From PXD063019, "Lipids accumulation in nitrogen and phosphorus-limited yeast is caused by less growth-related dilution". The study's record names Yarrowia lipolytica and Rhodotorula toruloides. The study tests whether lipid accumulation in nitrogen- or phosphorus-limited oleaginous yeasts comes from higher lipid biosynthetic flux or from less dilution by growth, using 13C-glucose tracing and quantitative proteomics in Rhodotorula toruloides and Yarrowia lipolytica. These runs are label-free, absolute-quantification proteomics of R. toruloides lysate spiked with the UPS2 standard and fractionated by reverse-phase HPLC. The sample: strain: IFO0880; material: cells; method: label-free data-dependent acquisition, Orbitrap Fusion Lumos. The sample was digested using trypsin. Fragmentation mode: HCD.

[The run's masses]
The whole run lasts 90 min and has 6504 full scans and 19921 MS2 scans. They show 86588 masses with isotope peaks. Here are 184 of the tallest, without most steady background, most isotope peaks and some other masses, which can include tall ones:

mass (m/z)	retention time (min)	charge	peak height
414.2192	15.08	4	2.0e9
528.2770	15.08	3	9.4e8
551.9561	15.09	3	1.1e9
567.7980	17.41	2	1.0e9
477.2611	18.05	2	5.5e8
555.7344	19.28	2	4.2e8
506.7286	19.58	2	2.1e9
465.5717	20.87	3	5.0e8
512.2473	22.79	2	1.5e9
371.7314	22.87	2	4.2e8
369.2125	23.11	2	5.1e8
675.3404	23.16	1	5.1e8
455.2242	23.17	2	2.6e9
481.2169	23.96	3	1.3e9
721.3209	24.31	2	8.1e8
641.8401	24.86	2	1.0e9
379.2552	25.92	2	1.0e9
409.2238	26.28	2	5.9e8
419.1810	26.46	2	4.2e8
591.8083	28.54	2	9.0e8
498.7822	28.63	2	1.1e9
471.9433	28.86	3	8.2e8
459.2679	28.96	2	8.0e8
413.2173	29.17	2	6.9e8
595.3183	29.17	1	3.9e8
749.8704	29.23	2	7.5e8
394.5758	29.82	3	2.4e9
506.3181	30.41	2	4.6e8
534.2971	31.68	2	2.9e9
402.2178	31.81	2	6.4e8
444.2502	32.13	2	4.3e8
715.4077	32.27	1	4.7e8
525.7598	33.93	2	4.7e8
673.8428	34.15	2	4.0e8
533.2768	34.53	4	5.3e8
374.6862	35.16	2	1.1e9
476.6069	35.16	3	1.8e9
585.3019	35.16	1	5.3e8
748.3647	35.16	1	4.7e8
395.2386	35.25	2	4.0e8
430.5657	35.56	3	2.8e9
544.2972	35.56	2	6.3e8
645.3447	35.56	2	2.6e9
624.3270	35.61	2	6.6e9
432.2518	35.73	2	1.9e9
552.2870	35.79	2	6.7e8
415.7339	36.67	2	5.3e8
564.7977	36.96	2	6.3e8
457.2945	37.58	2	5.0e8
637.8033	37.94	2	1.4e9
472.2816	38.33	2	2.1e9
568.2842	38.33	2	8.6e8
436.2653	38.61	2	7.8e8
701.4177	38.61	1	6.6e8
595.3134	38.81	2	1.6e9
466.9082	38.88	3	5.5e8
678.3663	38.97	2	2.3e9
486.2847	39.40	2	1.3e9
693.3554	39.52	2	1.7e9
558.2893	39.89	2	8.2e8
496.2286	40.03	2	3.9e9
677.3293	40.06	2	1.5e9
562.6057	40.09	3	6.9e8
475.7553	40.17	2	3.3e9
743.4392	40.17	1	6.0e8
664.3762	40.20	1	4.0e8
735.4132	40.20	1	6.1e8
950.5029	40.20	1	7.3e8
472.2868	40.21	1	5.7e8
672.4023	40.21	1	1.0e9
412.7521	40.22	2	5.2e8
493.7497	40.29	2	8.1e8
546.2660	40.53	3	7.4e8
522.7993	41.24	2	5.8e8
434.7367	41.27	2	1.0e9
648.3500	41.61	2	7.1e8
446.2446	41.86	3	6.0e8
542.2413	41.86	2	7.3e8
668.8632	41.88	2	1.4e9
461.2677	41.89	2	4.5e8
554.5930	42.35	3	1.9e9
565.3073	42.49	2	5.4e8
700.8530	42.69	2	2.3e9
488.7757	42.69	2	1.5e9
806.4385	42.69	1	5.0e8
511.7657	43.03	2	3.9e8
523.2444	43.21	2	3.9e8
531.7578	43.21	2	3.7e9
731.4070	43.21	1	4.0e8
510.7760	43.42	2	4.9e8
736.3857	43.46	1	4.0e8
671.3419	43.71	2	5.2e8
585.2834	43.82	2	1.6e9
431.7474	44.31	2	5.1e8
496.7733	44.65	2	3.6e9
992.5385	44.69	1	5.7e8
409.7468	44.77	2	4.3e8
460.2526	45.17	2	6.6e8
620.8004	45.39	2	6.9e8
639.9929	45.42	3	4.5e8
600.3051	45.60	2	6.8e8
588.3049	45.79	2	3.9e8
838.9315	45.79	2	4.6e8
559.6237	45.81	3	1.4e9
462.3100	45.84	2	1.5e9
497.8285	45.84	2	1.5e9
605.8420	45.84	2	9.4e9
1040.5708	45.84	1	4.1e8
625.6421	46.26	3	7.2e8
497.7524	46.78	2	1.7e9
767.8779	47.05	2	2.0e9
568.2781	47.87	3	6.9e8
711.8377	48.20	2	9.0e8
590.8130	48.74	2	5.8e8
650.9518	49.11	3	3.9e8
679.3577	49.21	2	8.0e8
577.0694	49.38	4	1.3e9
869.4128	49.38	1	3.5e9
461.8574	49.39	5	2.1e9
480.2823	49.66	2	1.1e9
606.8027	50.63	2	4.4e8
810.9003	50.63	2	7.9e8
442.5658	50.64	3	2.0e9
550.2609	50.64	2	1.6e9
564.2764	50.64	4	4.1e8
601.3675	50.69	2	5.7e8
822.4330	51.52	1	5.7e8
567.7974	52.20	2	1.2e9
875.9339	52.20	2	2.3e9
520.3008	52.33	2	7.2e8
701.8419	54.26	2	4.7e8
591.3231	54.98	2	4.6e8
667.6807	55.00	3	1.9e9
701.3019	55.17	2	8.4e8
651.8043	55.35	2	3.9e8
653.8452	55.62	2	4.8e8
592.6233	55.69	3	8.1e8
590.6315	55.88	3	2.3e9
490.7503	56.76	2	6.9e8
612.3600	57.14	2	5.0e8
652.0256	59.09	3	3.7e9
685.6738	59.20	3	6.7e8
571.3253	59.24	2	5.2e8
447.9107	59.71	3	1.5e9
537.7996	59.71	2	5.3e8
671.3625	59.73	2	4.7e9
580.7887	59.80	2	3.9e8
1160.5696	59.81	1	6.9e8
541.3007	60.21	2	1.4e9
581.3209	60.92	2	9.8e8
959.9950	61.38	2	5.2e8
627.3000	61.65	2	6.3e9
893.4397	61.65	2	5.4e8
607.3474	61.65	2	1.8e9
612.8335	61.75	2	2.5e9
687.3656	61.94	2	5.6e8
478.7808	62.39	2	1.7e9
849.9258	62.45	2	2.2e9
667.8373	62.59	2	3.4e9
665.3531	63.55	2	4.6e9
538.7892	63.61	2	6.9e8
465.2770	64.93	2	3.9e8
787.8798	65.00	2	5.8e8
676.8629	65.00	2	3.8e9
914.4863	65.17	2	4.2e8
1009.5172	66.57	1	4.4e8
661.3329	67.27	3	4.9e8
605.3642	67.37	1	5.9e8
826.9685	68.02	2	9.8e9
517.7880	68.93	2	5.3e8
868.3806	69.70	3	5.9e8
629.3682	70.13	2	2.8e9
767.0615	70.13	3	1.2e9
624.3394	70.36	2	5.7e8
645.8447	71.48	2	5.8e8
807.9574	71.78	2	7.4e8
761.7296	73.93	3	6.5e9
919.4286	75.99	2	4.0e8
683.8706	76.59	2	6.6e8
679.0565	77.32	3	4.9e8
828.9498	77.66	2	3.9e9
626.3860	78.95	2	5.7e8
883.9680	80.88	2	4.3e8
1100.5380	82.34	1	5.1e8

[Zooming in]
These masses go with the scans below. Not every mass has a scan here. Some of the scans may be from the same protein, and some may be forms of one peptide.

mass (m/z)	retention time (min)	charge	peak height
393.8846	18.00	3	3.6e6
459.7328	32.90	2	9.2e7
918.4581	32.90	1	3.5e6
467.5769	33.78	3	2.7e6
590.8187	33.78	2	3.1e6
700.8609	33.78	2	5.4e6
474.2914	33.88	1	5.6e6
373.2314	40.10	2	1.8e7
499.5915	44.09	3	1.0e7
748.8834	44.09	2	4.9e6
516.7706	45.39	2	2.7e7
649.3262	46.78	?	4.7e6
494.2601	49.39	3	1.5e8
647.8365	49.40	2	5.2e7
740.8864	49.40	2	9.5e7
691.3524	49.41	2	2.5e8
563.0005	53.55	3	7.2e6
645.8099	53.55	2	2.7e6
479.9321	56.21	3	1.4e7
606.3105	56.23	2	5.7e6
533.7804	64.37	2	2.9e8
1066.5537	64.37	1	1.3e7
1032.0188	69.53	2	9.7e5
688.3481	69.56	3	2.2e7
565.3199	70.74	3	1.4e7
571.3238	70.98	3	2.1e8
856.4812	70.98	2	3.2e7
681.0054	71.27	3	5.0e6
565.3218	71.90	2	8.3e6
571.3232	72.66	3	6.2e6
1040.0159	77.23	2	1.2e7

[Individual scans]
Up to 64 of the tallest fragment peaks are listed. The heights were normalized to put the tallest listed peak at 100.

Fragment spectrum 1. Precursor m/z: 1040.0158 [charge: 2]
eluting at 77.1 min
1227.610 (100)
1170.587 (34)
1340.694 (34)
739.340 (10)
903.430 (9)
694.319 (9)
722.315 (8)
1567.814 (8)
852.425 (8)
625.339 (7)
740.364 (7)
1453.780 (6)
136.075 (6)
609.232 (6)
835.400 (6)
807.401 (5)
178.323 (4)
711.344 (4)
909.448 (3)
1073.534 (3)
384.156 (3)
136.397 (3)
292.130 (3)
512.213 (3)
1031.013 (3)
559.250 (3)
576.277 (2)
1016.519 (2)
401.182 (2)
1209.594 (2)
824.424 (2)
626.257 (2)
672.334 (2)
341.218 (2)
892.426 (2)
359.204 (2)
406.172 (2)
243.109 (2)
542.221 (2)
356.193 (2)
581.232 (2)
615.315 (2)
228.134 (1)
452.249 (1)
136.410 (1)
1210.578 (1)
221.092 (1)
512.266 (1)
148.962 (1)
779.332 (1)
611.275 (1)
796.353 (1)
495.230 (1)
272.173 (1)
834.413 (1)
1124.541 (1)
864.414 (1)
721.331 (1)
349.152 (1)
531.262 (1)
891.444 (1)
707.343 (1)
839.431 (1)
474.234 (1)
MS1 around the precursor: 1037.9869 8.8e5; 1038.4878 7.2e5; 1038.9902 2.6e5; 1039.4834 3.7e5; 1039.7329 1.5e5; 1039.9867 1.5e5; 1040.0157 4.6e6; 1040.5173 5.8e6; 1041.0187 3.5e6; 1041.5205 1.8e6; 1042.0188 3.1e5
Peak annotations: 136.075 = Imm-Y | 221.092 = b2+ | 228.134 = internal NL | 243.109 = internal QN | 272.173 = y2+ | 292.130 = internal YQ | 341.218 = internal NLI | 349.152 = internal GYQ | 356.193 = internal QNL | 359.204 = y3+ | 384.156 = b3+ | 406.172 = internal YQN | 495.230 = y4-NH3+ | 512.213 = b4+ | 609.232 = b5-NH3+ | 625.339 = y5+ | 626.257 = b5+ | 711.344 = a6+ | 721.331 = b6-H2O+ | 722.315 = b6-NH3+ | 739.340 = b6+ | 740.364 = y6+ | 824.424 = a7+ | 834.413 = b7-H2O+ | 835.400 = b7-NH3+ | 839.431 = y15-H2O++ | 852.425 = b7+ | 891.444 = b8-H2O+ | 892.426 = b8-NH3+ | 903.430 = y7+ | 909.448 = b8+ | 1016.519 = y8+ | 1031.013 = prec-H2O++ | 1073.534 = y9+ | 1170.587 = y10+ | 1209.594 = y11-H2O+ | 1210.578 = y11-NH3+ | 1227.610 = y11+ | 1340.694 = y12+ | 1453.780 = y13+ | 1567.814 = y14+
Suggested sequence: YGYQNLIGPGLYDIH[+15.9949]SPR (moderate, 75%)
Protein: 5-methyltetrahydropteroyltriglutamate--homocysteine S-methyltransferase (AAT19DRAFT_9825, A0A2T0A131), if the peptide is right

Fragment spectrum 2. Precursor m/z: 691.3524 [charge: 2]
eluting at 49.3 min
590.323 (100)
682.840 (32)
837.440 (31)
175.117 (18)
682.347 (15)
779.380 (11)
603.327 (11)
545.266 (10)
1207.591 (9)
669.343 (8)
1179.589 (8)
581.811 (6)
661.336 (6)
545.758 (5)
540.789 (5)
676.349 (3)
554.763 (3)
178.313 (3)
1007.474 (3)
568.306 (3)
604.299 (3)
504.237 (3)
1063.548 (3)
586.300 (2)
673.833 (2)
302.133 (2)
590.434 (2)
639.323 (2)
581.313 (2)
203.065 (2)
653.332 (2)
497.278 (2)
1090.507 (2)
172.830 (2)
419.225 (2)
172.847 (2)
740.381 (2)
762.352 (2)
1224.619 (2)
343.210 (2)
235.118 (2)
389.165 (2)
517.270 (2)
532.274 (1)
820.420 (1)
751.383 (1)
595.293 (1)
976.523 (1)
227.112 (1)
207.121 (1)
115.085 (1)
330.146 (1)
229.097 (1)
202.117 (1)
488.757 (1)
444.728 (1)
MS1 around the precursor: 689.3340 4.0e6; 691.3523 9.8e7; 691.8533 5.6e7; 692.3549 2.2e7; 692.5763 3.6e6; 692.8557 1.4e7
Peak annotations: 175.117 = y1+ | 203.065 = b2+ | 235.118 = internal PH | 302.133 = b3+ | 330.146 = internal PMT | 343.210 = internal VSR | 389.165 = b4+ | 419.225 = y7++ | 488.757 = y8-NH3++ | 497.278 = y8++ | 504.237 = b9++ | 517.270 = a5+ | 532.274 = y9-NH3++ | 540.789 = y9++ | 545.266 = b5+ | 545.758 = b10-H2O++ | 554.763 = b10++ | 581.313 = y10-H2O++ | 581.811 = y10-NH3++ | 586.300 = y5-NH3+ | 590.323 = y10++ | 595.293 = b11-H2O++ | 603.327 = y5+ | 604.299 = b11++ | 639.323 = y11-NH3++ | 682.347 = prec-H2O++ | 682.840 = prec-NH3++ | 740.381 = y6+ | 751.383 = a7+ | 762.352 = b7-NH3+ | 779.380 = b7+ | 820.420 = y7-NH3+ | 837.440 = y7+ | 976.523 = y8-NH3+ | 1007.474 = b9+ | 1063.548 = y9-NH3+ | 1090.507 = b10-H2O+ | 1179.589 = a11+ | 1207.591 = b11+
Suggested sequence: SDVSRPHPMTVR (very strong, 99%)
Protein: 5-methyltetrahydropteroyltriglutamate--homocysteine S-methyltransferase (AAT19DRAFT_9825, A0A2T0A131)

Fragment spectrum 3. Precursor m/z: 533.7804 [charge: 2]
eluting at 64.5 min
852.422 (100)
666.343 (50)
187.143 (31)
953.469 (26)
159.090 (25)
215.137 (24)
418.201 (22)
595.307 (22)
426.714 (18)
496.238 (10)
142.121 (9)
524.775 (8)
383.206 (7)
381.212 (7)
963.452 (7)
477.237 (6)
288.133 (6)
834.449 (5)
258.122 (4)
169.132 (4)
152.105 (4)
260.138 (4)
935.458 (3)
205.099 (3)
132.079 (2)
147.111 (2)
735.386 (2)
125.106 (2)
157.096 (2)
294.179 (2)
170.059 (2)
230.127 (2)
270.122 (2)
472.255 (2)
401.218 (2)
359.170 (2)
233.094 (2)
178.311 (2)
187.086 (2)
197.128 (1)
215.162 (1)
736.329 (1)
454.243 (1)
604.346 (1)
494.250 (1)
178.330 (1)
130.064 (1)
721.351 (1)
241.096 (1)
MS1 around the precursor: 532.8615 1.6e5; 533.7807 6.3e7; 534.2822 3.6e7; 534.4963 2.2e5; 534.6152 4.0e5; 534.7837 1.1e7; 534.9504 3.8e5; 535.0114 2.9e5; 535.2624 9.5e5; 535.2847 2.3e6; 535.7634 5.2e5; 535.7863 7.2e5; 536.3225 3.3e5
Peak annotations: 147.111 = y1+ | 159.090 = Imm-W | 187.143 = a2+ | 197.128 = b2-H2O+ | 215.137 = b2+ | 230.127 = internal WA-CO | 258.122 = internal WA | 260.138 = internal TW-CO | 270.122 = internal TW-H2O | 288.133 = internal TW | 294.179 = y2+ | 359.170 = internal TWA | 381.212 = y3+ | 383.206 = b3-H2O+ | 401.218 = b3+ | 418.201 = y7-NH3++ | 426.714 = y7++ | 454.243 = b4-H2O+ | 472.255 = b4+ | 477.237 = y8++ | 496.238 = y4+ | 524.775 = prec-H2O++ | 595.307 = y5+ | 666.343 = y6+ | 852.422 = y7+ | 935.458 = y8-H2O+ | 953.469 = y8+
Suggested sequence: LTWAVDSFK (very strong, 99%)
Protein: 5-methyltetrahydropteroyltriglutamate--homocysteine S-methyltransferase (AAT19DRAFT_9825, A0A2T0A131)

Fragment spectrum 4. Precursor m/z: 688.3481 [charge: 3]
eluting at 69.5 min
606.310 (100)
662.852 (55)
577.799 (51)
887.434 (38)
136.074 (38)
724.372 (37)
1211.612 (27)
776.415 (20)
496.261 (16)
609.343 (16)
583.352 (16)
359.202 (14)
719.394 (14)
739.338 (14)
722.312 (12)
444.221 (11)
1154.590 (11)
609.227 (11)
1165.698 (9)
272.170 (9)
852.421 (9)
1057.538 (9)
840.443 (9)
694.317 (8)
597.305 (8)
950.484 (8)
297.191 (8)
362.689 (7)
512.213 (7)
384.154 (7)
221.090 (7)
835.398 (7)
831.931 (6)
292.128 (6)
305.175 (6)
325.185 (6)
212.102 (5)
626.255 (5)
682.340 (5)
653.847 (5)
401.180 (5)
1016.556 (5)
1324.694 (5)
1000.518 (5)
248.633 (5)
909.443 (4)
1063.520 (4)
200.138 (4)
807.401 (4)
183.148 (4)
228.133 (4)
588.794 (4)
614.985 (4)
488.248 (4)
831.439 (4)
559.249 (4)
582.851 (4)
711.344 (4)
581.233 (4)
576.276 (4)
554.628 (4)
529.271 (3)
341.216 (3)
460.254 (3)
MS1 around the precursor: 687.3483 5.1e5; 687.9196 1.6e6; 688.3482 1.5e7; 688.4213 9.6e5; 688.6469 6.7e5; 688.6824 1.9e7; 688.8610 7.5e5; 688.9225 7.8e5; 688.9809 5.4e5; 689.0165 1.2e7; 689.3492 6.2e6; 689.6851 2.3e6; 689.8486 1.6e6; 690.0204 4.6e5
Peak annotations: 136.074 = Imm-Y | 200.138 = internal NL-CO | 212.102 = internal GPG | 221.090 = b2+ | 228.133 = internal NL | 248.633 = y4++ | 272.170 = y2+ | 292.128 = internal YQ | 305.175 = y5++ | 325.185 = internal IGPG | 341.216 = internal NLI | 359.202 = y3+ | 362.689 = y6++ | 384.154 = b3+ | 444.221 = y7++ | 496.261 = y4+ | 512.213 = b4+ | 529.271 = y9++ | 577.799 = y10++ | 597.305 = y11-H2O++ | 606.310 = y11++ | 609.227 = b5-NH3+ | 609.343 = y5+ | 614.985 = y16+++ | 626.255 = b5+ | 653.847 = y12-H2O++ | 662.852 = y12++ | 682.340 = prec-H2O+++ | 711.344 = a6+ | 719.394 = y13++ | 722.312 = b6-NH3+ | 724.372 = y6+ | 739.338 = b6+ | 776.415 = y14++ | 831.439 = y15-H2O++ | 831.931 = y15-NH3++ | 835.398 = b7-NH3+ | 840.443 = y15++ | 852.421 = b7+ | 887.434 = y7+ | 909.443 = b8+ | 950.484 = y17++ | 1000.518 = y8+ | 1057.538 = y9+ | 1063.520 = b10+ | 1154.590 = y10+ | 1211.612 = y11+ | 1324.694 = y12+
Suggested sequence: YGYQNLIGPGLYDIHSPR (very strong, 99%)
Protein: 5-methyltetrahydropteroyltriglutamate--homocysteine S-methyltransferase (AAT19DRAFT_9825, A0A2T0A131)

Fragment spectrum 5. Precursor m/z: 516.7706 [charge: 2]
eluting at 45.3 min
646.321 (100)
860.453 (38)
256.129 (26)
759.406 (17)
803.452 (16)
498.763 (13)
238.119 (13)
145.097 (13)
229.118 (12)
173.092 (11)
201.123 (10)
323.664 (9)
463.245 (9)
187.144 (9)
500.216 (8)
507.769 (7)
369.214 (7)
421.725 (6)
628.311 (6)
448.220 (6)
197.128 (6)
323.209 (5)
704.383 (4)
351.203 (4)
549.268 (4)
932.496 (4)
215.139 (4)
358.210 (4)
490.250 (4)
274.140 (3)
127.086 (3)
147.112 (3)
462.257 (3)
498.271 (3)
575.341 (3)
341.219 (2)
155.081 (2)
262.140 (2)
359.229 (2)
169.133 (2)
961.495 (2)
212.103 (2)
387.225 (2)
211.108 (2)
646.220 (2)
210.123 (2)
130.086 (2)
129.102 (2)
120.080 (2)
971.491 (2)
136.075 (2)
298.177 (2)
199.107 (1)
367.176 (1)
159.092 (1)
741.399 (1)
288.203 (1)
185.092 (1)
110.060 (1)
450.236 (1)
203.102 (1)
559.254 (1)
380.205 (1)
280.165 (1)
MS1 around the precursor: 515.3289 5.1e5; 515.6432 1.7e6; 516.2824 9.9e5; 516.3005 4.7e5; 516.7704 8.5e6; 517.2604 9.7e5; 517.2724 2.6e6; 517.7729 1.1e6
Peak annotations: 129.102 = y1-H2O+ | 130.086 = y1-NH3+ | 145.097 = a2+ | 147.112 = y1+ | 155.081 = b2-H2O+ | 159.092 = Imm-W | 173.092 = b2+ | 185.092 = internal TT-H2O | 187.144 = internal TL-CO | 197.128 = internal TL-H2O | 199.107 = internal PT | 203.102 = internal TT | 215.139 = internal TL | 256.129 = b3-H2O+ | 262.140 = y2+ | 274.140 = b3+ | 323.664 = y5++ | 359.229 = a4+ | 369.214 = b4-H2O+ | 380.205 = y6++ | 387.225 = b4+ | 421.725 = y7-H2O++ | 448.220 = y3+ | 498.271 = internal LPTW | 500.216 = internal PTWD | 507.769 = prec-H2O++ | 549.268 = y4+ | 628.311 = y5-H2O+ | 646.321 = y5+ | 741.399 = y6-H2O+ | 759.406 = y6+ | 860.453 = y7+ | 961.495 = y8+
Suggested sequence: ATTLPTWDK (very strong, 99%)
Protein: RNB domain-containing protein (FGENESH: predicted gene_3.87, A0A0K3CB78)

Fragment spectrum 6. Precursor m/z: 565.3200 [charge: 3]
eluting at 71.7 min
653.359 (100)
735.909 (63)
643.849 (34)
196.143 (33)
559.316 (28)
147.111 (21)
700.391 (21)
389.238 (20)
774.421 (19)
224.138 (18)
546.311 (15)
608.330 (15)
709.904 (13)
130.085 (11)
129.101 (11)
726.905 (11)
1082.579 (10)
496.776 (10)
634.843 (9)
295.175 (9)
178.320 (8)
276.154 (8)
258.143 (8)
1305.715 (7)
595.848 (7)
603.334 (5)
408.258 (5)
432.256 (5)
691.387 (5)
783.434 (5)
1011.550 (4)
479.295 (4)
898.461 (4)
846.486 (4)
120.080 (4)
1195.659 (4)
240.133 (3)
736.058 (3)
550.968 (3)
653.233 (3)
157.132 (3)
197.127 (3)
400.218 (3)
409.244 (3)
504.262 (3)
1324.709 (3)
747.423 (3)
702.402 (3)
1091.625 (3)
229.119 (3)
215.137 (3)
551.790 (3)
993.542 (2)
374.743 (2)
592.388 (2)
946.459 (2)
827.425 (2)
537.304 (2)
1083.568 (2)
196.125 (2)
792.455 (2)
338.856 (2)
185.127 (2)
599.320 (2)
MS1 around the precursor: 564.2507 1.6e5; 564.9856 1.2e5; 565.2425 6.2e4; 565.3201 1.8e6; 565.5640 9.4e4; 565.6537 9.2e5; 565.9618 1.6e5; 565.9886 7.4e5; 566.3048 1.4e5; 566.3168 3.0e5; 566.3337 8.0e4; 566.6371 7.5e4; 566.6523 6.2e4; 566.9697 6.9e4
Peak annotations: none made
Suggested sequence: no confident match

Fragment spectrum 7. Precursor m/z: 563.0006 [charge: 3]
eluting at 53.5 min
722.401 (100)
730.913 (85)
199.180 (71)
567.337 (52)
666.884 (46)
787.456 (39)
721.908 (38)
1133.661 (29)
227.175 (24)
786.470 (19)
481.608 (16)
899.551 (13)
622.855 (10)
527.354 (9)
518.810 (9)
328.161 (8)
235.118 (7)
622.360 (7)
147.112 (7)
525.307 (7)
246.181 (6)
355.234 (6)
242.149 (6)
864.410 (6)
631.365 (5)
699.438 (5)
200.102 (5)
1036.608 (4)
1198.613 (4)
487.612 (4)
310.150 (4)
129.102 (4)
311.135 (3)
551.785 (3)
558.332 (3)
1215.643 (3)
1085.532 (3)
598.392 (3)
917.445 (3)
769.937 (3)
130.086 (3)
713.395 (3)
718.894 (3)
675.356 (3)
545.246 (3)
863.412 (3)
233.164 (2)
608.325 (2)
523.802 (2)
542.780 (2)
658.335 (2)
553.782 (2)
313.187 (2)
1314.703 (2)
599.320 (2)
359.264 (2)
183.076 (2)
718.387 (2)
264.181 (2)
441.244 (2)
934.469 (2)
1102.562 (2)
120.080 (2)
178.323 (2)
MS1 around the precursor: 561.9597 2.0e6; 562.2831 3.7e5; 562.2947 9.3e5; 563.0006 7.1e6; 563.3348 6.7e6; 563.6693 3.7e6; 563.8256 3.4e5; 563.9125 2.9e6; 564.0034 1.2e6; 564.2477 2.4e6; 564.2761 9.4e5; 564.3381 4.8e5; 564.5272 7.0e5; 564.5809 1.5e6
Peak annotations: 129.102 = y1-H2O+ | 130.086 = y1-NH3+ | 147.112 = y1+ | 199.180 = a2+ | 200.102 = internal QA | 227.175 = b2+ | 235.118 = internal PH | 242.149 = internal LQ | 246.181 = y2+ | 264.181 = y5++ | 313.187 = internal LQA | 328.161 = internal QAQ | 355.234 = b3+ | 359.264 = y3+ | 441.244 = internal LQAQ | 487.612 = y14+++ | 518.810 = y10++ | 525.307 = y15+++ | 527.354 = y5+ | 558.332 = y11-H2O++ | 567.337 = y11++ | 598.392 = y6+ | 622.360 = y12-H2O++ | 622.855 = y12-NH3++ | 631.365 = y12++ | 666.884 = y13++ | 699.438 = y7+ | 721.908 = y14-H2O++ | 722.401 = y14-NH3++ | 730.913 = y14++ | 786.470 = y8+ | 787.456 = y15++ | 899.551 = y9+ | 1036.608 = y10+ | 1133.661 = y11+
Suggested sequence: LLQAQPHLSTAPALVK (very strong, 99%)
Protein: RNB domain-containing protein (FGENESH: predicted gene_3.87, A0A0K3CB78)

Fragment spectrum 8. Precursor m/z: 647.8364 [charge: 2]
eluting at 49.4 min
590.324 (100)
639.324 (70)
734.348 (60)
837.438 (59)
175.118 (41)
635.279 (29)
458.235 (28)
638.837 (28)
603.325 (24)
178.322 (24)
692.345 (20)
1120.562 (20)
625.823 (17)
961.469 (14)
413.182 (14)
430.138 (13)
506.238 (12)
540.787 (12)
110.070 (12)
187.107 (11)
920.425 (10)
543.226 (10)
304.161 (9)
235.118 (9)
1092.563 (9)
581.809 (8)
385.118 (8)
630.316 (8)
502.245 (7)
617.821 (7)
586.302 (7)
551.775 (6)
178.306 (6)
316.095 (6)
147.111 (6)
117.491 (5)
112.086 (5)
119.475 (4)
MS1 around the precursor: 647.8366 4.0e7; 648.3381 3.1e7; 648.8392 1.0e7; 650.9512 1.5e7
Relative to scan 2, this peptide measures about 87.03 Da lighter. The two peak together, so the shorter may have broken off the longer in the ion source. Shared peaks include scan 2's y1+, y5+, y7+, y9++ and y10++. Moved by the same mass: that scan's b5+ to 458.235 (b4+ here), b7+ to 692.345 (b6+ here), b11+ to 1120.562 (b10+ here).
Peak annotations: 110.070 = Imm-H | 112.086 = Imm-R-NH3 | 175.118 = y1+ | 187.107 = a2+ | 235.118 = internal PH | 458.235 = b4+ | 502.245 = b9-H2O++ | 540.787 = y9++ | 551.775 = b10-H2O++ | 581.809 = y10-NH3++ | 586.302 = y5-NH3+ | 590.324 = y10++ | 603.325 = y5+ | 638.837 = prec-H2O++ | 639.324 = prec-NH3++ | 692.345 = b6+ | 837.438 = y7+ | 1092.563 = a10+ | 1120.562 = b10+
Suggested sequence: DVSRPHPMTVR (very strong, 99%)
Protein: 5-methyltetrahydropteroyltriglutamate--homocysteine S-methyltransferase (AAT19DRAFT_9825, A0A2T0A131)

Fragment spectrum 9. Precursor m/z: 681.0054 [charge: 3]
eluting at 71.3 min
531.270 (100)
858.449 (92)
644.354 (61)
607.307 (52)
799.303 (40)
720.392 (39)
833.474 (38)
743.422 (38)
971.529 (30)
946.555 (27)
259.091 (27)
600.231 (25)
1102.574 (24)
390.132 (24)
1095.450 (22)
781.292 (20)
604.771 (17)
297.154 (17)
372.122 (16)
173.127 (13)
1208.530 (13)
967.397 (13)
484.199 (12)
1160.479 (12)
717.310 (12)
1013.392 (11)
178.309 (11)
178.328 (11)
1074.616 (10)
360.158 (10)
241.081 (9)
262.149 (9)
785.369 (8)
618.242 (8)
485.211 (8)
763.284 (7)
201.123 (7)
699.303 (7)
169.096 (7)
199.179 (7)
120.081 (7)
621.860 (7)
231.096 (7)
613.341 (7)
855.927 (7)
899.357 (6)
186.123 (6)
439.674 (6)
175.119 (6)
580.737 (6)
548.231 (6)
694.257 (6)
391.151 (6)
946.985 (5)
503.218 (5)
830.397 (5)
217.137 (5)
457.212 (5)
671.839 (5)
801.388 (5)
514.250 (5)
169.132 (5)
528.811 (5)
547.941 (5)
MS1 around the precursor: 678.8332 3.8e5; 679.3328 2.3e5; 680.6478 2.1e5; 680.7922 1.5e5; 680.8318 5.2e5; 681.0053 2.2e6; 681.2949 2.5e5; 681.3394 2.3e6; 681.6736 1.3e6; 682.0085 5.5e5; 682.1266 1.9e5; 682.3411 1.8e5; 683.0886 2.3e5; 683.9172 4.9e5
Peak annotations: 120.081 = Imm-F | 297.154 = internal PAQ | 391.151 = b7-H2O++ | 439.674 = b8-H2O++ | 484.199 = b9++ | 528.811 = y9-H2O++ | 548.231 = b10++ | 604.771 = b11++ | 607.307 = y5+ | 613.341 = y11-NH3++ | 621.860 = y11++ | 694.257 = b6-H2O+ | 720.392 = y6+ | 781.292 = b7-H2O+ | 799.303 = b7+ | 833.474 = y7+ | 946.555 = y8+ | 967.397 = b9+ | 1074.616 = y9+ | 1095.450 = b10+ | 1208.530 = b11+
Suggested sequence: HC[+125.0477]ASSTSPAQLILPESFK (strong, 90%)
Protein: Protein transporter SEC24 (FGENESH: predicted gene_9.105, A0A0K3CIY3)

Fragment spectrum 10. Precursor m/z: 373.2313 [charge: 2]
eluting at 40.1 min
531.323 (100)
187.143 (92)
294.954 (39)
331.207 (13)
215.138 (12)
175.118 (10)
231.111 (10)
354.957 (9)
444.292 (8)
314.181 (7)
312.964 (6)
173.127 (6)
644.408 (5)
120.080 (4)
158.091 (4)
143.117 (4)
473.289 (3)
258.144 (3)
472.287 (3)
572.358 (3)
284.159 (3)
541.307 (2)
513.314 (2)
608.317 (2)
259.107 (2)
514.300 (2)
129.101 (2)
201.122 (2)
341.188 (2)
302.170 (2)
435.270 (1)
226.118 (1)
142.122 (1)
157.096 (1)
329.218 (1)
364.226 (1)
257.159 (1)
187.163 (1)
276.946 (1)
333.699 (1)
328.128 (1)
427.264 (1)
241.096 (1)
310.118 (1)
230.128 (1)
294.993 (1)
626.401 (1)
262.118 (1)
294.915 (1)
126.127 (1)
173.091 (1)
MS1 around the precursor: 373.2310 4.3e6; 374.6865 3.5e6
Peak annotations: 129.101 = internal GV-CO | 157.096 = internal GV | 158.091 = y1-NH3+ | 173.127 = internal LS-CO | 175.118 = y1+ | 187.143 = a2+ | 201.122 = internal LS | 215.138 = b2+ | 257.159 = y2-NH3+ | 258.144 = internal SIG | 284.159 = b3-H2O+ | 302.170 = b3+ | 314.181 = y3-NH3+ | 331.207 = y3+ | 364.226 = prec-H2O++ | 427.264 = y4-NH3+ | 444.292 = y4+ | 513.314 = y5-H2O+ | 514.300 = y5-NH3+ | 531.323 = y5+ | 626.401 = y6-H2O+ | 644.408 = y6+
Suggested sequence: TLSIGVR (strong, 90%)
Protein: RNB domain-containing protein (FGENESH: predicted gene_3.87, A0A0K3CB78)

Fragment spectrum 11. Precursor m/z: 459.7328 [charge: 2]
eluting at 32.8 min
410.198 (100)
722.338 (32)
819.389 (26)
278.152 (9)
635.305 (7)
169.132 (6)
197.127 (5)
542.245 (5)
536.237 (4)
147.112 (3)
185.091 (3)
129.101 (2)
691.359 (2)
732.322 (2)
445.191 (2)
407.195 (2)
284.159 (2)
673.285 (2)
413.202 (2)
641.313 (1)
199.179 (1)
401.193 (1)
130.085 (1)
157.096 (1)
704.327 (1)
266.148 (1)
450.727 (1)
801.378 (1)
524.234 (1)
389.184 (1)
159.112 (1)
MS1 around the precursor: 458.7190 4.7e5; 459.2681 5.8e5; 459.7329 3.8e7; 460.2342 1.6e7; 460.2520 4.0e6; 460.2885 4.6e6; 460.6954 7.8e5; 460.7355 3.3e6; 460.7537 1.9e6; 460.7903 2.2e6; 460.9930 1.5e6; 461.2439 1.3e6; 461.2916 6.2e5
Peak annotations: 129.101 = y1-H2O+ | 130.085 = y1-NH3+ | 147.112 = y1+ | 157.096 = internal PS-CO | 169.132 = a2+ | 185.091 = internal PS | 197.127 = b2+ | 266.148 = b3-H2O+ | 278.152 = y2+ | 284.159 = b3+ | 389.184 = y3-H2O+ | 401.193 = y7-H2O++ | 407.195 = y3+ | 410.198 = y7++ | 413.202 = internal PSVE | 445.191 = internal SVEE | 450.727 = prec-H2O++ | 536.237 = y4+ | 542.245 = internal PSVEE | 635.305 = y5+ | 641.313 = b6+ | 673.285 = internal PSVEEM | 704.327 = y6-H2O+ | 722.338 = y6+ | 801.378 = y7-H2O+ | 819.389 = y7+
Suggested sequence: VPSVEEMK (very strong, 99%)
Protein: 5-methyltetrahydropteroyltriglutamate--homocysteine S-methyltransferase (AAT19DRAFT_9825, A0A2T0A131)

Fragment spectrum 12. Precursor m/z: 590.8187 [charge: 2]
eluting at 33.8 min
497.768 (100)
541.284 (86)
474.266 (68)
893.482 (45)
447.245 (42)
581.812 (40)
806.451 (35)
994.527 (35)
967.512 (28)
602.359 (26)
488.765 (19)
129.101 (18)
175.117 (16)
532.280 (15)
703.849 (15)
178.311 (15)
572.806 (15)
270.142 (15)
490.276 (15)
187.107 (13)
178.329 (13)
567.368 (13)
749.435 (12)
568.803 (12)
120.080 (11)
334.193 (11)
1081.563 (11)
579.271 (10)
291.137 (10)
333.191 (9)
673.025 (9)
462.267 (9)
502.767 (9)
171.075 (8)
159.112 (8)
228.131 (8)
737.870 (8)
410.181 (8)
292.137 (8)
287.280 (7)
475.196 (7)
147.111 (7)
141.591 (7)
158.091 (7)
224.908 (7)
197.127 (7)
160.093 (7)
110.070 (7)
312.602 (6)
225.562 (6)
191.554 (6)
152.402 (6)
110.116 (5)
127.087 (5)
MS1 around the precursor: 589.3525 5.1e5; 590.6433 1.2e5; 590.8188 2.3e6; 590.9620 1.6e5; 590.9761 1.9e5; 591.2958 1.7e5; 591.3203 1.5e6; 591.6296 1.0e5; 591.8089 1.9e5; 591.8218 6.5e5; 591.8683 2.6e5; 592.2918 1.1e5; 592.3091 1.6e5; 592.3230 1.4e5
Peak annotations: 120.080 = Imm-F | 158.091 = y1-NH3+ | 159.112 = a2+ | 175.117 = y1+ | 187.107 = b2+ | 270.142 = b3-H2O+ | 333.191 = internal GFK | 447.245 = y8++ | 474.266 = y4+ | 488.765 = y9-H2O++ | 497.768 = y9++ | 532.280 = y10-H2O++ | 541.284 = y10++ | 579.271 = b6+ | 581.812 = prec-H2O++ | 602.359 = y5+ | 749.435 = y6+ | 806.451 = y7+ | 893.482 = y8+ | 994.527 = y9+ | 1081.563 = y10+
Suggested sequence: VSTSGFKPTTR (very strong, 99%)
Protein: RNB domain-containing protein (FGENESH: predicted gene_3.87, A0A0K3CB78)

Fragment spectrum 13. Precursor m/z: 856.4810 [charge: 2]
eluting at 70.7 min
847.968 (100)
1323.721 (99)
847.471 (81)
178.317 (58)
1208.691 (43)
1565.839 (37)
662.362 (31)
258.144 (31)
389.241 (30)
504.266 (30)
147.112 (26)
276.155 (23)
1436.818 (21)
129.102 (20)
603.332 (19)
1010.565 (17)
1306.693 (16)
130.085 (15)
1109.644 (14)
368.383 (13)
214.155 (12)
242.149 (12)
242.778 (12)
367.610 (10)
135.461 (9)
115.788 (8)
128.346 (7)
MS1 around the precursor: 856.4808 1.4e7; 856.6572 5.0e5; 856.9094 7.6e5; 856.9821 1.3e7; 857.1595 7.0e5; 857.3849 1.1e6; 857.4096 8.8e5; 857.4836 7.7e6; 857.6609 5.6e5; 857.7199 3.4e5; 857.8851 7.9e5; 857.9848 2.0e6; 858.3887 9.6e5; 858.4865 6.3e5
Peak annotations: 129.102 = y1-H2O+ | 130.085 = y1-NH3+ | 147.112 = y1+ | 214.155 = a2+ | 242.149 = b2+ | 258.144 = y2-H2O+ | 276.155 = y2+ | 389.241 = y3+ | 504.266 = y4+ | 603.332 = y5+ | 662.362 = b12++ | 847.471 = prec-H2O++ | 847.968 = prec-NH3++ | 1010.565 = b9+ | 1109.644 = b10+ | 1208.691 = b11+ | 1306.693 = b12-NH3+ | 1323.721 = b12+ | 1436.818 = b13+ | 1565.839 = b14+
Suggested sequence: QLALALRDEVVDLEK (very strong, 99%)
Protein: 5-methyltetrahydropteroyltriglutamate--homocysteine S-methyltransferase (AAT19DRAFT_9825, A0A2T0A131)

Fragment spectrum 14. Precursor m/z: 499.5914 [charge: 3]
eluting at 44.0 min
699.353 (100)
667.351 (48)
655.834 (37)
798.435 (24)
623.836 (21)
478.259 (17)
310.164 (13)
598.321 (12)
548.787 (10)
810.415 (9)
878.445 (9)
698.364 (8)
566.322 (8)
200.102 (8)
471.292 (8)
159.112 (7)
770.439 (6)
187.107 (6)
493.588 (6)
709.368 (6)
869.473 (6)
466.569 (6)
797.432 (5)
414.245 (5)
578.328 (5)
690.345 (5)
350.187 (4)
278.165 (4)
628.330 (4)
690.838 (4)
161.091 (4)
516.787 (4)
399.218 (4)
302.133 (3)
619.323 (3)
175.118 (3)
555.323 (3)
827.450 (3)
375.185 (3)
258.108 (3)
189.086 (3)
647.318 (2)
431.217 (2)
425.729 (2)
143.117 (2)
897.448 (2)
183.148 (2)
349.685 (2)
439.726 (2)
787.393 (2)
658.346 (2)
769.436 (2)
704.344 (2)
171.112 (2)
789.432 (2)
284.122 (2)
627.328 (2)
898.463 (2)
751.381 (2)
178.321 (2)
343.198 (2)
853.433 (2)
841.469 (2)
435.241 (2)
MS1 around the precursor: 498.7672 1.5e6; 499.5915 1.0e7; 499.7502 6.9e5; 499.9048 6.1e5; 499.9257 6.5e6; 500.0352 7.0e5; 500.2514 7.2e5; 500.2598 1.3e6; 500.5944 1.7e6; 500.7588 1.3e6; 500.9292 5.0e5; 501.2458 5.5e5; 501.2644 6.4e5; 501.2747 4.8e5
Peak annotations: 159.112 = a2+ | 175.118 = y1+ | 187.107 = b2+ | 278.165 = y5-CH4SO++ | 284.122 = b3-H2O+ | 302.133 = b3+ | 310.164 = y5++ | 399.218 = y10+++ | 431.217 = b8-NH3++ | 439.726 = b8++ | 466.569 = y12+++ | 478.259 = prec-CH4SO+++ | 493.588 = prec-H2O+++ | 516.787 = y9-CH4SO++ | 548.787 = y9++ | 555.323 = y5-CH4SO+ | 566.322 = y10-CH4SO++ | 598.321 = y10++ | 619.323 = y5+ | 623.836 = y11-CH4SO++ | 647.318 = y11-NH3++ | 655.834 = y11++ | 667.351 = y12-CH4SO++ | 690.345 = y12-H2O++ | 690.838 = y12-NH3++ | 699.353 = y12++ | 789.432 = y7-CH4SO+ | 853.433 = y7+ | 878.445 = b8+
Suggested sequence: VSDVSRPHPM[+15.9949]TVR (very strong, 98%)
Protein: 5-methyltetrahydropteroyltriglutamate--homocysteine S-methyltransferase (AAT19DRAFT_9825, A0A2T0A131)

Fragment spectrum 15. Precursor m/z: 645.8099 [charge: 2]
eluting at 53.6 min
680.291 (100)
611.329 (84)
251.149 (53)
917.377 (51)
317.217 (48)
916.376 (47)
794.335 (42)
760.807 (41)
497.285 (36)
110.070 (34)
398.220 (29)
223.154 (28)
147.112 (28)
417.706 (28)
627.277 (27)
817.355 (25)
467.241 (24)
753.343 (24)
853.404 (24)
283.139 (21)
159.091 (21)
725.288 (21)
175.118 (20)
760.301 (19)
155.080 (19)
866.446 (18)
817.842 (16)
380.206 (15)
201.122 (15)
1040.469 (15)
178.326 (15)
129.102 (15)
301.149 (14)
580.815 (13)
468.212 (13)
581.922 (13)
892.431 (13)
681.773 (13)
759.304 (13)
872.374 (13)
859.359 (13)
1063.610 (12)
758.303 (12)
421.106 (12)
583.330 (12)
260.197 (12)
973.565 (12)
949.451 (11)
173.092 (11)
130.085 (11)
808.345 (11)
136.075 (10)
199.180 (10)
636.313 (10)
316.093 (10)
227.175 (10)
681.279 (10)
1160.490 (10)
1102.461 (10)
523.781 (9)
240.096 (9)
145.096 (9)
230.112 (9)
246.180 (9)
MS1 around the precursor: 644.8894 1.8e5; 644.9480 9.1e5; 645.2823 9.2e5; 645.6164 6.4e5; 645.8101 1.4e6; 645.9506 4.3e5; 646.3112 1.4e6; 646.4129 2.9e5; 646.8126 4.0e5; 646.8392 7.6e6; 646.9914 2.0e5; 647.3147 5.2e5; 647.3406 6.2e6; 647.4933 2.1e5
Peak annotations: 110.070 = Imm-H | 129.102 = y1-H2O+ | 130.085 = y1-NH3+ | 147.112 = y1+ | 223.154 = a2+ | 251.149 = b2+ | 260.197 = y2+ | 317.217 = y3+ | 380.206 = b3-H2O+ | 398.220 = b3+ | 468.212 = y4+ | 497.285 = b4+ | 583.330 = a5+ | 611.329 = b5+ | 680.291 = y6+ | 794.335 = y7+ | 1040.469 = y9+
Suggested sequence: HLFVNPDC[+47.9847]GLK (strong, 90%)
Protein: 5-methyltetrahydropteroyltriglutamate--homocysteine S-methyltransferase (AAT19DRAFT_9825, A0A2T0A131)

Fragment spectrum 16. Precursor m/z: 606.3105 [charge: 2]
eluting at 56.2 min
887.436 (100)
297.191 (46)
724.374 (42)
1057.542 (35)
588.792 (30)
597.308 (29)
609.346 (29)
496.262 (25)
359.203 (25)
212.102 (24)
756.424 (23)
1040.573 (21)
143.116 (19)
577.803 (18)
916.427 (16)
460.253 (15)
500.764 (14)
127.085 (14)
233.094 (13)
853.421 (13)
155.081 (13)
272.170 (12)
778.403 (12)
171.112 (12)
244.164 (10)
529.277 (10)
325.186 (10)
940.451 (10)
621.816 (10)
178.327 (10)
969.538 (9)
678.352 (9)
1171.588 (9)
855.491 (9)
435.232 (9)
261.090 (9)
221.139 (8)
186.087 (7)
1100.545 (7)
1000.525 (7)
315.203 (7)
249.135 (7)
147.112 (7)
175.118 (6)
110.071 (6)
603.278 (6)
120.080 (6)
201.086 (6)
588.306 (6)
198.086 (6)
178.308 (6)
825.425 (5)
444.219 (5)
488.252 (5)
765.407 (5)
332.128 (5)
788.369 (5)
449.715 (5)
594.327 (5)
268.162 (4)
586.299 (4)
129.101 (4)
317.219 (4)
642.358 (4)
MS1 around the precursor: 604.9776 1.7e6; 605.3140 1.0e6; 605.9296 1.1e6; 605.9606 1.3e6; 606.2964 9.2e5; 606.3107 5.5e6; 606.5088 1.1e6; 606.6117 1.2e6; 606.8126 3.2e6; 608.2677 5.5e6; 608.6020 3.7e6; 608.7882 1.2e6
Relative to scan 4, this peptide measures about 851.42 Da lighter. Recurring here: that scan's y5+, y6+, y7+, y7++, y8+, y9+, y9++ and y10++. Moved by the same mass: scan 4's b10+ to 212.102 (b3+ here).
Peak annotations: 110.071 = Imm-H | 127.085 = a2+ | 143.116 = internal GL-CO | 155.081 = b2+ | 171.112 = internal GL | 175.118 = y1+ | 212.102 = b3+ | 272.170 = y2+ | 297.191 = a4+ | 325.186 = b4+ | 359.203 = y3+ | 435.232 = internal IHSP | 444.219 = y7++ | 460.253 = a5+ | 488.252 = b5+ | 496.262 = y4+ | 500.764 = y8++ | 529.277 = y9++ | 577.803 = y10++ | 597.308 = prec-H2O++ | 603.278 = b6+ | 609.346 = y5+ | 724.374 = y6+ | 825.425 = a8+ | 853.421 = b8+ | 887.436 = y7+ | 940.451 = b9+ | 1000.525 = y8+ | 1057.542 = y9+
Suggested sequence: GPGLYDIHSPR (very strong, 99%)
Protein: 5-methyltetrahydropteroyltriglutamate--homocysteine S-methyltransferase (AAT19DRAFT_9825, A0A2T0A131)

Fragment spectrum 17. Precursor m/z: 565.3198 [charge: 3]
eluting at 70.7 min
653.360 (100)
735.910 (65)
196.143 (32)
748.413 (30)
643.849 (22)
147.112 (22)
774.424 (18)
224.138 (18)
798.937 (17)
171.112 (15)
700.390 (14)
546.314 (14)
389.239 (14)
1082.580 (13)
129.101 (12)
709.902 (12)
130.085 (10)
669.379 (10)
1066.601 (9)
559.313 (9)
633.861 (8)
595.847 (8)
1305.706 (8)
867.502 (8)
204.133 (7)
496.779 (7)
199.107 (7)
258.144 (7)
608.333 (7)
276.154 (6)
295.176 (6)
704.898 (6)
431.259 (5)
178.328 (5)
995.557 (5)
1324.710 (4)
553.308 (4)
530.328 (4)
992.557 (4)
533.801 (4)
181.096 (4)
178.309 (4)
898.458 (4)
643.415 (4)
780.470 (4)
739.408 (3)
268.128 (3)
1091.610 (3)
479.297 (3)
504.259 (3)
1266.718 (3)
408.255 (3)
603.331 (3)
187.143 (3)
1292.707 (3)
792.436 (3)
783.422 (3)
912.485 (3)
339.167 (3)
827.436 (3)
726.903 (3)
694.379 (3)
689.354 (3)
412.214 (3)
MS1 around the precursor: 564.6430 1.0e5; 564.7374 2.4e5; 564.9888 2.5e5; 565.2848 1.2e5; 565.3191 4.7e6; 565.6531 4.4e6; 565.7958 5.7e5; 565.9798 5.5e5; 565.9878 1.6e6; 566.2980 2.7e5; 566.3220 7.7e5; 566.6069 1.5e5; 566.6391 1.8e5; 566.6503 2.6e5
Peak annotations: none made
Suggested sequence: unknown

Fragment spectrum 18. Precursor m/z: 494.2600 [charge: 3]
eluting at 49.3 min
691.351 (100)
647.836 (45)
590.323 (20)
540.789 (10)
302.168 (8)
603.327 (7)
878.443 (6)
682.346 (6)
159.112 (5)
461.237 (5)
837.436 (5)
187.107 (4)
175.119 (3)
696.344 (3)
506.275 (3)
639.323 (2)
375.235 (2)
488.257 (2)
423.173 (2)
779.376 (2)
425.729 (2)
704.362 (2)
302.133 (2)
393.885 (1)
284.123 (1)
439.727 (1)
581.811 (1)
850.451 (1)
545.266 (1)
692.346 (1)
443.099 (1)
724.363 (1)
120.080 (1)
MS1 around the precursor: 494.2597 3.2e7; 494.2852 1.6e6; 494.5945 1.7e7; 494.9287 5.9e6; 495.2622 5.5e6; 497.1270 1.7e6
Relative to scan 14, this peptide measures about 15.99 Da lighter. The peaks in common include scan 14's b2+, b3+, b8+, b8++ and y1+. Shifted by that mass, divided by the ion's charge: scan 14's y5+ to 603.327, y5++ to 302.168, y7+ to 837.436, y9++ to 540.789, y10++ to 590.323.
Peak annotations: 159.112 = a2+ | 175.119 = y1+ | 187.107 = b2+ | 284.123 = b3-H2O+ | 302.133 = b3+ | 302.168 = y5++ | 375.235 = y3+ | 393.885 = y10+++ | 439.727 = b8++ | 461.237 = y12+++ | 488.257 = b9++ | 506.275 = y4+ | 540.789 = y9++ | 581.811 = y10-NH3++ | 590.323 = y10++ | 603.327 = y5+ | 639.323 = y11-NH3++ | 647.836 = y11++ | 682.346 = y12-H2O++ | 691.351 = y12++ | 724.363 = b7-NH3+ | 837.436 = y7+ | 850.451 = a8+ | 878.443 = b8+
Suggested sequence: VSDVSRPHPMTVR (very strong, 99%)
Protein: 5-methyltetrahydropteroyltriglutamate--homocysteine S-methyltransferase (AAT19DRAFT_9825, A0A2T0A131)

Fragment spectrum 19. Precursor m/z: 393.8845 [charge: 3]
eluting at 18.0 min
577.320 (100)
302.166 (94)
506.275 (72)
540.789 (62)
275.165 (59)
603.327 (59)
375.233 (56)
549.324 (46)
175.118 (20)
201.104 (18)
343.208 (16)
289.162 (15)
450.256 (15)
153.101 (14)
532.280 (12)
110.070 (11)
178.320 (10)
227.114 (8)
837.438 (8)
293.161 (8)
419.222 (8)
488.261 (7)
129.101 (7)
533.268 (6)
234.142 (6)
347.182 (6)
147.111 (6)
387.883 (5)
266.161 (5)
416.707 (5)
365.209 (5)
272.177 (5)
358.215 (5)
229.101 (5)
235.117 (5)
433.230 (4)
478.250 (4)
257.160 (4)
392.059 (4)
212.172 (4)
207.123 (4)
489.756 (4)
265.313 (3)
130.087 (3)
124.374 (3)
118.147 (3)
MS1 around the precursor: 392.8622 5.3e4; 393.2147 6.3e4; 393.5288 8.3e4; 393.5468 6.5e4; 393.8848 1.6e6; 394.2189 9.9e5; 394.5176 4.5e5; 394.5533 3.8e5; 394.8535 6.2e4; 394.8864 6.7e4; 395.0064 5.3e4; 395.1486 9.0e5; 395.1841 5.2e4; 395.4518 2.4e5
Relative to scan 8, the neutral mass is about 115.03 Da lighter. Shared peaks include scan 8's y1+, y5+, y7+ and y9++. Shifted by that mass: that scan's b4+ to 343.208 (b3+ here), b6+ to 577.320 (b5+ here).
Peak annotations: 110.070 = Imm-H | 175.118 = y1+ | 201.104 = internal PM-CO | 207.123 = internal PH-CO | 229.101 = internal PM | 235.117 = internal PH | 257.160 = y2-NH3+ | 289.162 = b5++ | 293.161 = y5-H2O++ | 302.166 = y5++ | 343.208 = b3+ | 375.233 = y3+ | 387.883 = prec-H2O+++ | 419.222 = y7++ | 478.250 = internal SRPH | 488.261 = y4-H2O+ | 506.275 = y4+ | 532.280 = y9-NH3++ | 540.789 = y9++ | 549.324 = a5+ | 577.320 = b5+ | 603.327 = y5+ | 837.438 = y7+
Suggested sequence: VSRPHPMTVR (very strong, 99%)
Protein: 5-methyltetrahydropteroyltriglutamate--homocysteine S-methyltransferase (AAT19DRAFT_9825, A0A2T0A131)

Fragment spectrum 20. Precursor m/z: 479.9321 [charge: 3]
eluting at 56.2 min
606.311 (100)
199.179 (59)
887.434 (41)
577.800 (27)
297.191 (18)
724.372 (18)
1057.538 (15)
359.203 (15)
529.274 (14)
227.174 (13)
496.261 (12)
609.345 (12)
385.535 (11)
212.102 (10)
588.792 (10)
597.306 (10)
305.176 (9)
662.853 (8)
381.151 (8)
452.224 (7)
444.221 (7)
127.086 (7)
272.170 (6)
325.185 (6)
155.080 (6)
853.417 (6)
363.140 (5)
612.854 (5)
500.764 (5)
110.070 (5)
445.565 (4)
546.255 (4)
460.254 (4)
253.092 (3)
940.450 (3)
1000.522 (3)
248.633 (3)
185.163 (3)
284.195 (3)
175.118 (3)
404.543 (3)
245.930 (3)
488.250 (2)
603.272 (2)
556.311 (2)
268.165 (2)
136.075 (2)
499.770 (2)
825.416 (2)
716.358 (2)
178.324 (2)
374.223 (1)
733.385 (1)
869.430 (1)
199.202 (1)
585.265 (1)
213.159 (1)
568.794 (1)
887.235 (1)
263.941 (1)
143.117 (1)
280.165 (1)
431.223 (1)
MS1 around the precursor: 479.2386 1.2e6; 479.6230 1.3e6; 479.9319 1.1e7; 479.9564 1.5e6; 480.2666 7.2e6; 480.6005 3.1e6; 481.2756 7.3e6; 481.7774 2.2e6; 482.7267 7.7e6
Relative to scan 16, this peptide measures about 226.17 Da heavier. The two peak together, so the shorter may have broken off the longer in the ion source. The peaks in common include scan 16's y6+, y7+, y7++, y8+, y8++, y9+, y9++ and y10++.
Peak annotations: 110.070 = Imm-H | 127.086 = internal GP-CO | 136.075 = Imm-Y | 155.080 = internal GP | 175.118 = y1+ | 199.179 = a2+ | 212.102 = internal GPG | 227.174 = b2+ | 248.633 = y4++ | 268.165 = internal IGP | 272.170 = y2+ | 284.195 = b3+ | 305.176 = y5++ | 325.185 = internal IGPG | 359.203 = y3+ | 385.535 = y10+++ | 404.543 = y11+++ | 444.221 = y7++ | 496.261 = y4+ | 500.764 = y8++ | 529.274 = y9++ | 546.255 = internal PGLYD | 568.794 = y10-H2O++ | 577.800 = y10++ | 597.306 = y11-H2O++ | 606.311 = y11++ | 609.345 = y5+ | 662.853 = y12++ | 724.372 = y6+ | 869.430 = y7-H2O+ | 887.434 = y7+ | 1000.522 = y8+ | 1057.538 = y9+
Suggested sequence: LIGPGLYDIHSPR (very strong, 99%)
Protein: 5-methyltetrahydropteroyltriglutamate--homocysteine S-methyltransferase (AAT19DRAFT_9825, A0A2T0A131)

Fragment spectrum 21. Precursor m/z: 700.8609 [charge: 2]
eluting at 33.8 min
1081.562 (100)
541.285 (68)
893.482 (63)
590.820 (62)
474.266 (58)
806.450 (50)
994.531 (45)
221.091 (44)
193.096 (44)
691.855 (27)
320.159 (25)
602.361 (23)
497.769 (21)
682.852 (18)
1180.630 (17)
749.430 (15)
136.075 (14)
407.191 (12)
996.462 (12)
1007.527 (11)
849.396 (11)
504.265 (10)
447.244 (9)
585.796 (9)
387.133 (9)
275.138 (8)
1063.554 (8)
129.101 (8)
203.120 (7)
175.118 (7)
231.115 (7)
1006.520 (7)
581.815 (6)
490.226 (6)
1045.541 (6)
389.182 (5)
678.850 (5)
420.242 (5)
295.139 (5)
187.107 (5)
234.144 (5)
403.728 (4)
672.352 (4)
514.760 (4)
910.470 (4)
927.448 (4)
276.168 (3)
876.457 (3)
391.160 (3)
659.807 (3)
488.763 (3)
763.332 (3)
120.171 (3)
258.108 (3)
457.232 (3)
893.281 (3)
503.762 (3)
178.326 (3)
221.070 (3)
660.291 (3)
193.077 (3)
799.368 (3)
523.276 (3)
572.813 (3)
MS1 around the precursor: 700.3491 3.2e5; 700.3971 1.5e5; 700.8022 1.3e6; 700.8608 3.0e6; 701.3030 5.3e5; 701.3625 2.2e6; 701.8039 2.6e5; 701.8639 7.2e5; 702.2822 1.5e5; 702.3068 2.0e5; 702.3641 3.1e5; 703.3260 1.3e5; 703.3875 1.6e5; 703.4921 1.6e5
Against scan 12, the neutral mass is about 220.08 Da heavier. The two peak together, so the shorter may have broken off the longer in the ion source. The peaks in common include scan 12's y6+, y7+, y8+, y8++, y9+, y9++, y10+ and y10++. Moved by the same mass: scan 12's b2+ to 407.191 (b4+ here), b6+ to 799.368 (b8+ here).
Peak annotations: 136.075 = Imm-Y | 175.118 = y1+ | 187.107 = internal VS | 193.096 = a2+ | 221.091 = b2+ | 276.168 = y2+ | 320.159 = b3+ | 389.182 = b4-H2O+ | 403.728 = y7++ | 407.191 = b4+ | 447.244 = y8++ | 474.266 = y4+ | 488.763 = y9-H2O++ | 490.226 = b5-H2O+ | 497.769 = y9++ | 541.285 = y10++ | 581.815 = y11-H2O++ | 590.820 = y11++ | 602.361 = y5+ | 672.352 = y12++ | 691.855 = prec-H2O++ | 749.430 = y6+ | 799.368 = b8+ | 806.450 = y7+ | 876.457 = y8-NH3+ | 893.482 = y8+ | 927.448 = b9+ | 994.531 = y9+ | 1063.554 = y10-H2O+ | 1081.562 = y10+ | 1180.630 = y11+
Suggested sequence: GYVSTSGFKPTTR (very strong, 99%)
Protein: RNB domain-containing protein (FGENESH: predicted gene_3.87, A0A0K3CB78)

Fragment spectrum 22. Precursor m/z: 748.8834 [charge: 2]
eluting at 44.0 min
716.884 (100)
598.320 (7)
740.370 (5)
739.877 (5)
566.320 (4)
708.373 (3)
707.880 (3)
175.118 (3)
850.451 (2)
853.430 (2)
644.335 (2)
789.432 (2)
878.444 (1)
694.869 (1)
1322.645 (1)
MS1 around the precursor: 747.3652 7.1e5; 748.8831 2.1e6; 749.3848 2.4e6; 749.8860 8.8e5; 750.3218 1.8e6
Same neutral mass as scan 14, at another charge and at about the same time. Shared peaks include scan 14's b8+, y1+, y7+ and y10++.
Peak annotations: 175.118 = y1+ | 566.320 = y10-CH4SO++ | 598.320 = y10++ | 644.335 = b6+ | 716.884 = prec-CH4SO++ | 739.877 = prec-H2O++ | 740.370 = prec-NH3++ | 789.432 = y7-CH4SO+ | 850.451 = a8+ | 853.430 = y7+ | 878.444 = b8+ | 1322.645 = b12+
Suggested sequence: VSDVSRPHPM[+15.9949]TVR (strong, 85%)
Protein: 5-methyltetrahydropteroyltriglutamate--homocysteine S-methyltransferase (AAT19DRAFT_9825, A0A2T0A131)

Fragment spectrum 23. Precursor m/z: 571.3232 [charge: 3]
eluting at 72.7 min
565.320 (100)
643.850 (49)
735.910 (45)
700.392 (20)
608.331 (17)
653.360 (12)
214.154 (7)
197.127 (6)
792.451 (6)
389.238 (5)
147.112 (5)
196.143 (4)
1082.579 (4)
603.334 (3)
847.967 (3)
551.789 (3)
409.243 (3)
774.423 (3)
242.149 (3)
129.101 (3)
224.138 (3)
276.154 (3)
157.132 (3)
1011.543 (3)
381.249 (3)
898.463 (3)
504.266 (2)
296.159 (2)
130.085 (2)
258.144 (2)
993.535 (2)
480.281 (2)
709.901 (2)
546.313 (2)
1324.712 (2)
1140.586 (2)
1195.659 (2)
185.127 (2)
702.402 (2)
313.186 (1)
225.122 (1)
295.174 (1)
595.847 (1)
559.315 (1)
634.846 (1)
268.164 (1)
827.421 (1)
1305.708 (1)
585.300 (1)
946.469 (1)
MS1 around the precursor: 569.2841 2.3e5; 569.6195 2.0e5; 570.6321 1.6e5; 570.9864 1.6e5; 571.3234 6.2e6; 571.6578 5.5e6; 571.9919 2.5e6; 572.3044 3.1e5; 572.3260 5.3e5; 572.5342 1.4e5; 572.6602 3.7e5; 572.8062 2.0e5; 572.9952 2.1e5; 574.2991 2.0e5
Same neutral mass as scan 13, in a different charge state, but 2 min later. Recurring here: that scan's b2+, y1+, y2+, y3+, y4+ and y5+.
Peak annotations: 129.101 = y1-H2O+ | 130.085 = y1-NH3+ | 147.112 = y1+ | 157.132 = internal LA-CO | 185.127 = internal LA | 214.154 = a2+ | 224.138 = b2-H2O+ | 225.122 = b2-NH3+ | 242.149 = b2+ | 258.144 = y2-H2O+ | 276.154 = y2+ | 295.174 = b3-H2O+ | 296.159 = b3-NH3+ | 313.186 = b3+ | 389.238 = y3+ | 409.243 = b4-NH3+ | 480.281 = b5-NH3+ | 504.266 = y4+ | 546.313 = b10-H2O++ | 551.789 = y9++ | 565.320 = prec-H2O+++ | 595.847 = b11-H2O++ | 603.334 = y5+ | 608.331 = y10++ | 634.846 = y11-H2O++ | 643.850 = y11++ | 653.360 = b12-H2O++ | 700.392 = y12++ | 702.402 = y6+ | 709.901 = b13-H2O++ | 735.910 = y13++ | 774.423 = b14-H2O++ | 792.451 = y14++ | 946.469 = y8+ | 993.535 = b9-NH3+ | 1305.708 = b12-H2O+
Suggested sequence: QLALALRDEVVDLEK (very strong, 99%)
Protein: 5-methyltetrahydropteroyltriglutamate--homocysteine S-methyltransferase (AAT19DRAFT_9825, A0A2T0A131)

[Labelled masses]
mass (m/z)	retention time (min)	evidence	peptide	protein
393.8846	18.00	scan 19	VSRPHPMTVR	5-methyltetrahydropteroyltriglutamate--homocysteine S-methyltransferase (A0A2T0A131)
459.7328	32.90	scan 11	VPSVEEMK	5-methyltetrahydropteroyltriglutamate--homocysteine S-methyltransferase (A0A2T0A131)
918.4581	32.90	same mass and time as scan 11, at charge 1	VPSVEEMK	5-methyltetrahydropteroyltriglutamate--homocysteine S-methyltransferase (A0A2T0A131)
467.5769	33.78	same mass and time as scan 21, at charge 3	GYVSTSGFKPTTR	RNB domain-containing protein (A0A0K3CB78)
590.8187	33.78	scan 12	VSTSGFKPTTR	RNB domain-containing protein (A0A0K3CB78)
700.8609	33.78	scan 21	GYVSTSGFKPTTR	RNB domain-containing protein (A0A0K3CB78)
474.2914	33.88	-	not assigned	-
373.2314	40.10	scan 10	TLSIGVR	RNB domain-containing protein (A0A0K3CB78)
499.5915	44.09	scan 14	VSDVSRPHPM[+15.9949]TVR	5-methyltetrahydropteroyltriglutamate--homocysteine S-methyltransferase (A0A2T0A131)
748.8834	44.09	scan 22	VSDVSRPHPM[+15.9949]TVR	5-methyltetrahydropteroyltriglutamate--homocysteine S-methyltransferase (A0A2T0A131)
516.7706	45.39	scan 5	ATTLPTWDK	RNB domain-containing protein (A0A0K3CB78)
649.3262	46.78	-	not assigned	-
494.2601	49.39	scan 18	VSDVSRPHPMTVR	5-methyltetrahydropteroyltriglutamate--homocysteine S-methyltransferase (A0A2T0A131)
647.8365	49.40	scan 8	DVSRPHPMTVR	5-methyltetrahydropteroyltriglutamate--homocysteine S-methyltransferase (A0A2T0A131)
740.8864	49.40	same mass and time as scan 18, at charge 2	VSDVSRPHPMTVR	5-methyltetrahydropteroyltriglutamate--homocysteine S-methyltransferase (A0A2T0A131)
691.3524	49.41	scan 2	SDVSRPHPMTVR	5-methyltetrahydropteroyltriglutamate--homocysteine S-methyltransferase (A0A2T0A131)
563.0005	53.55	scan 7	LLQAQPHLSTAPALVK	RNB domain-containing protein (A0A0K3CB78)
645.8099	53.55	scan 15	HLFVNPDC[+47.9847]GLK	5-methyltetrahydropteroyltriglutamate--homocysteine S-methyltransferase (A0A2T0A131)
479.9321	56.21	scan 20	LIGPGLYDIHSPR	5-methyltetrahydropteroyltriglutamate--homocysteine S-methyltransferase (A0A2T0A131)
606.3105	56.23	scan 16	GPGLYDIHSPR	5-methyltetrahydropteroyltriglutamate--homocysteine S-methyltransferase (A0A2T0A131)
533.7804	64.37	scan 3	LTWAVDSFK	5-methyltetrahydropteroyltriglutamate--homocysteine S-methyltransferase (A0A2T0A131)
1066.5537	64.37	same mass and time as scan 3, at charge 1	LTWAVDSFK	5-methyltetrahydropteroyltriglutamate--homocysteine S-methyltransferase (A0A2T0A131)
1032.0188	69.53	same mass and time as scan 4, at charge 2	YGYQNLIGPGLYDIHSPR	5-methyltetrahydropteroyltriglutamate--homocysteine S-methyltransferase (A0A2T0A131)
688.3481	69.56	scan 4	YGYQNLIGPGLYDIHSPR	5-methyltetrahydropteroyltriglutamate--homocysteine S-methyltransferase (A0A2T0A131)
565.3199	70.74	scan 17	not assigned	-
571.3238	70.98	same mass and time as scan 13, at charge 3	QLALALRDEVVDLEK	5-methyltetrahydropteroyltriglutamate--homocysteine S-methyltransferase (A0A2T0A131)
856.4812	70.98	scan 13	QLALALRDEVVDLEK	5-methyltetrahydropteroyltriglutamate--homocysteine S-methyltransferase (A0A2T0A131)
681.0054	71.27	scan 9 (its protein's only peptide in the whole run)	HC[+125.0477]ASSTSPAQLILPESFK	Protein transporter SEC24 (A0A0K3CIY3) (rests on one peptide)
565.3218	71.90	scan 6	not assigned	-
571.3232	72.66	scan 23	QLALALRDEVVDLEK	5-methyltetrahydropteroyltriglutamate--homocysteine S-methyltransferase (A0A2T0A131)
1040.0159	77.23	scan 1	YGYQNLIGPGLYDIH[+15.9949]SPR (uncertain)	5-methyltetrahydropteroyltriglutamate--homocysteine S-methyltransferase (A0A2T0A131), if the peptide is right

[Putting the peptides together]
- Scans 2, 3, 4, 8, 11, 13, 14, 15, 16, 18, 19, 20, 22 and 23: 11 peptides of 5-methyltetrahydropteroyltriglutamate--homocysteine S-methyltransferase (AAT19DRAFT_9825, A0A2T0A131). These scans cover residues 534-546, 587-601, 629-637, 691-716 and 731-741 of its 767 residues. Scan 1 may belong here too.
- Scans 5, 7, 10, 12 and 21: 5 peptides of RNB domain-containing protein (FGENESH: predicted gene_3.87, A0A0K3CB78). These scans cover residues 82-94, 495-510, 557-565 and 702-708 of its 1128 residues.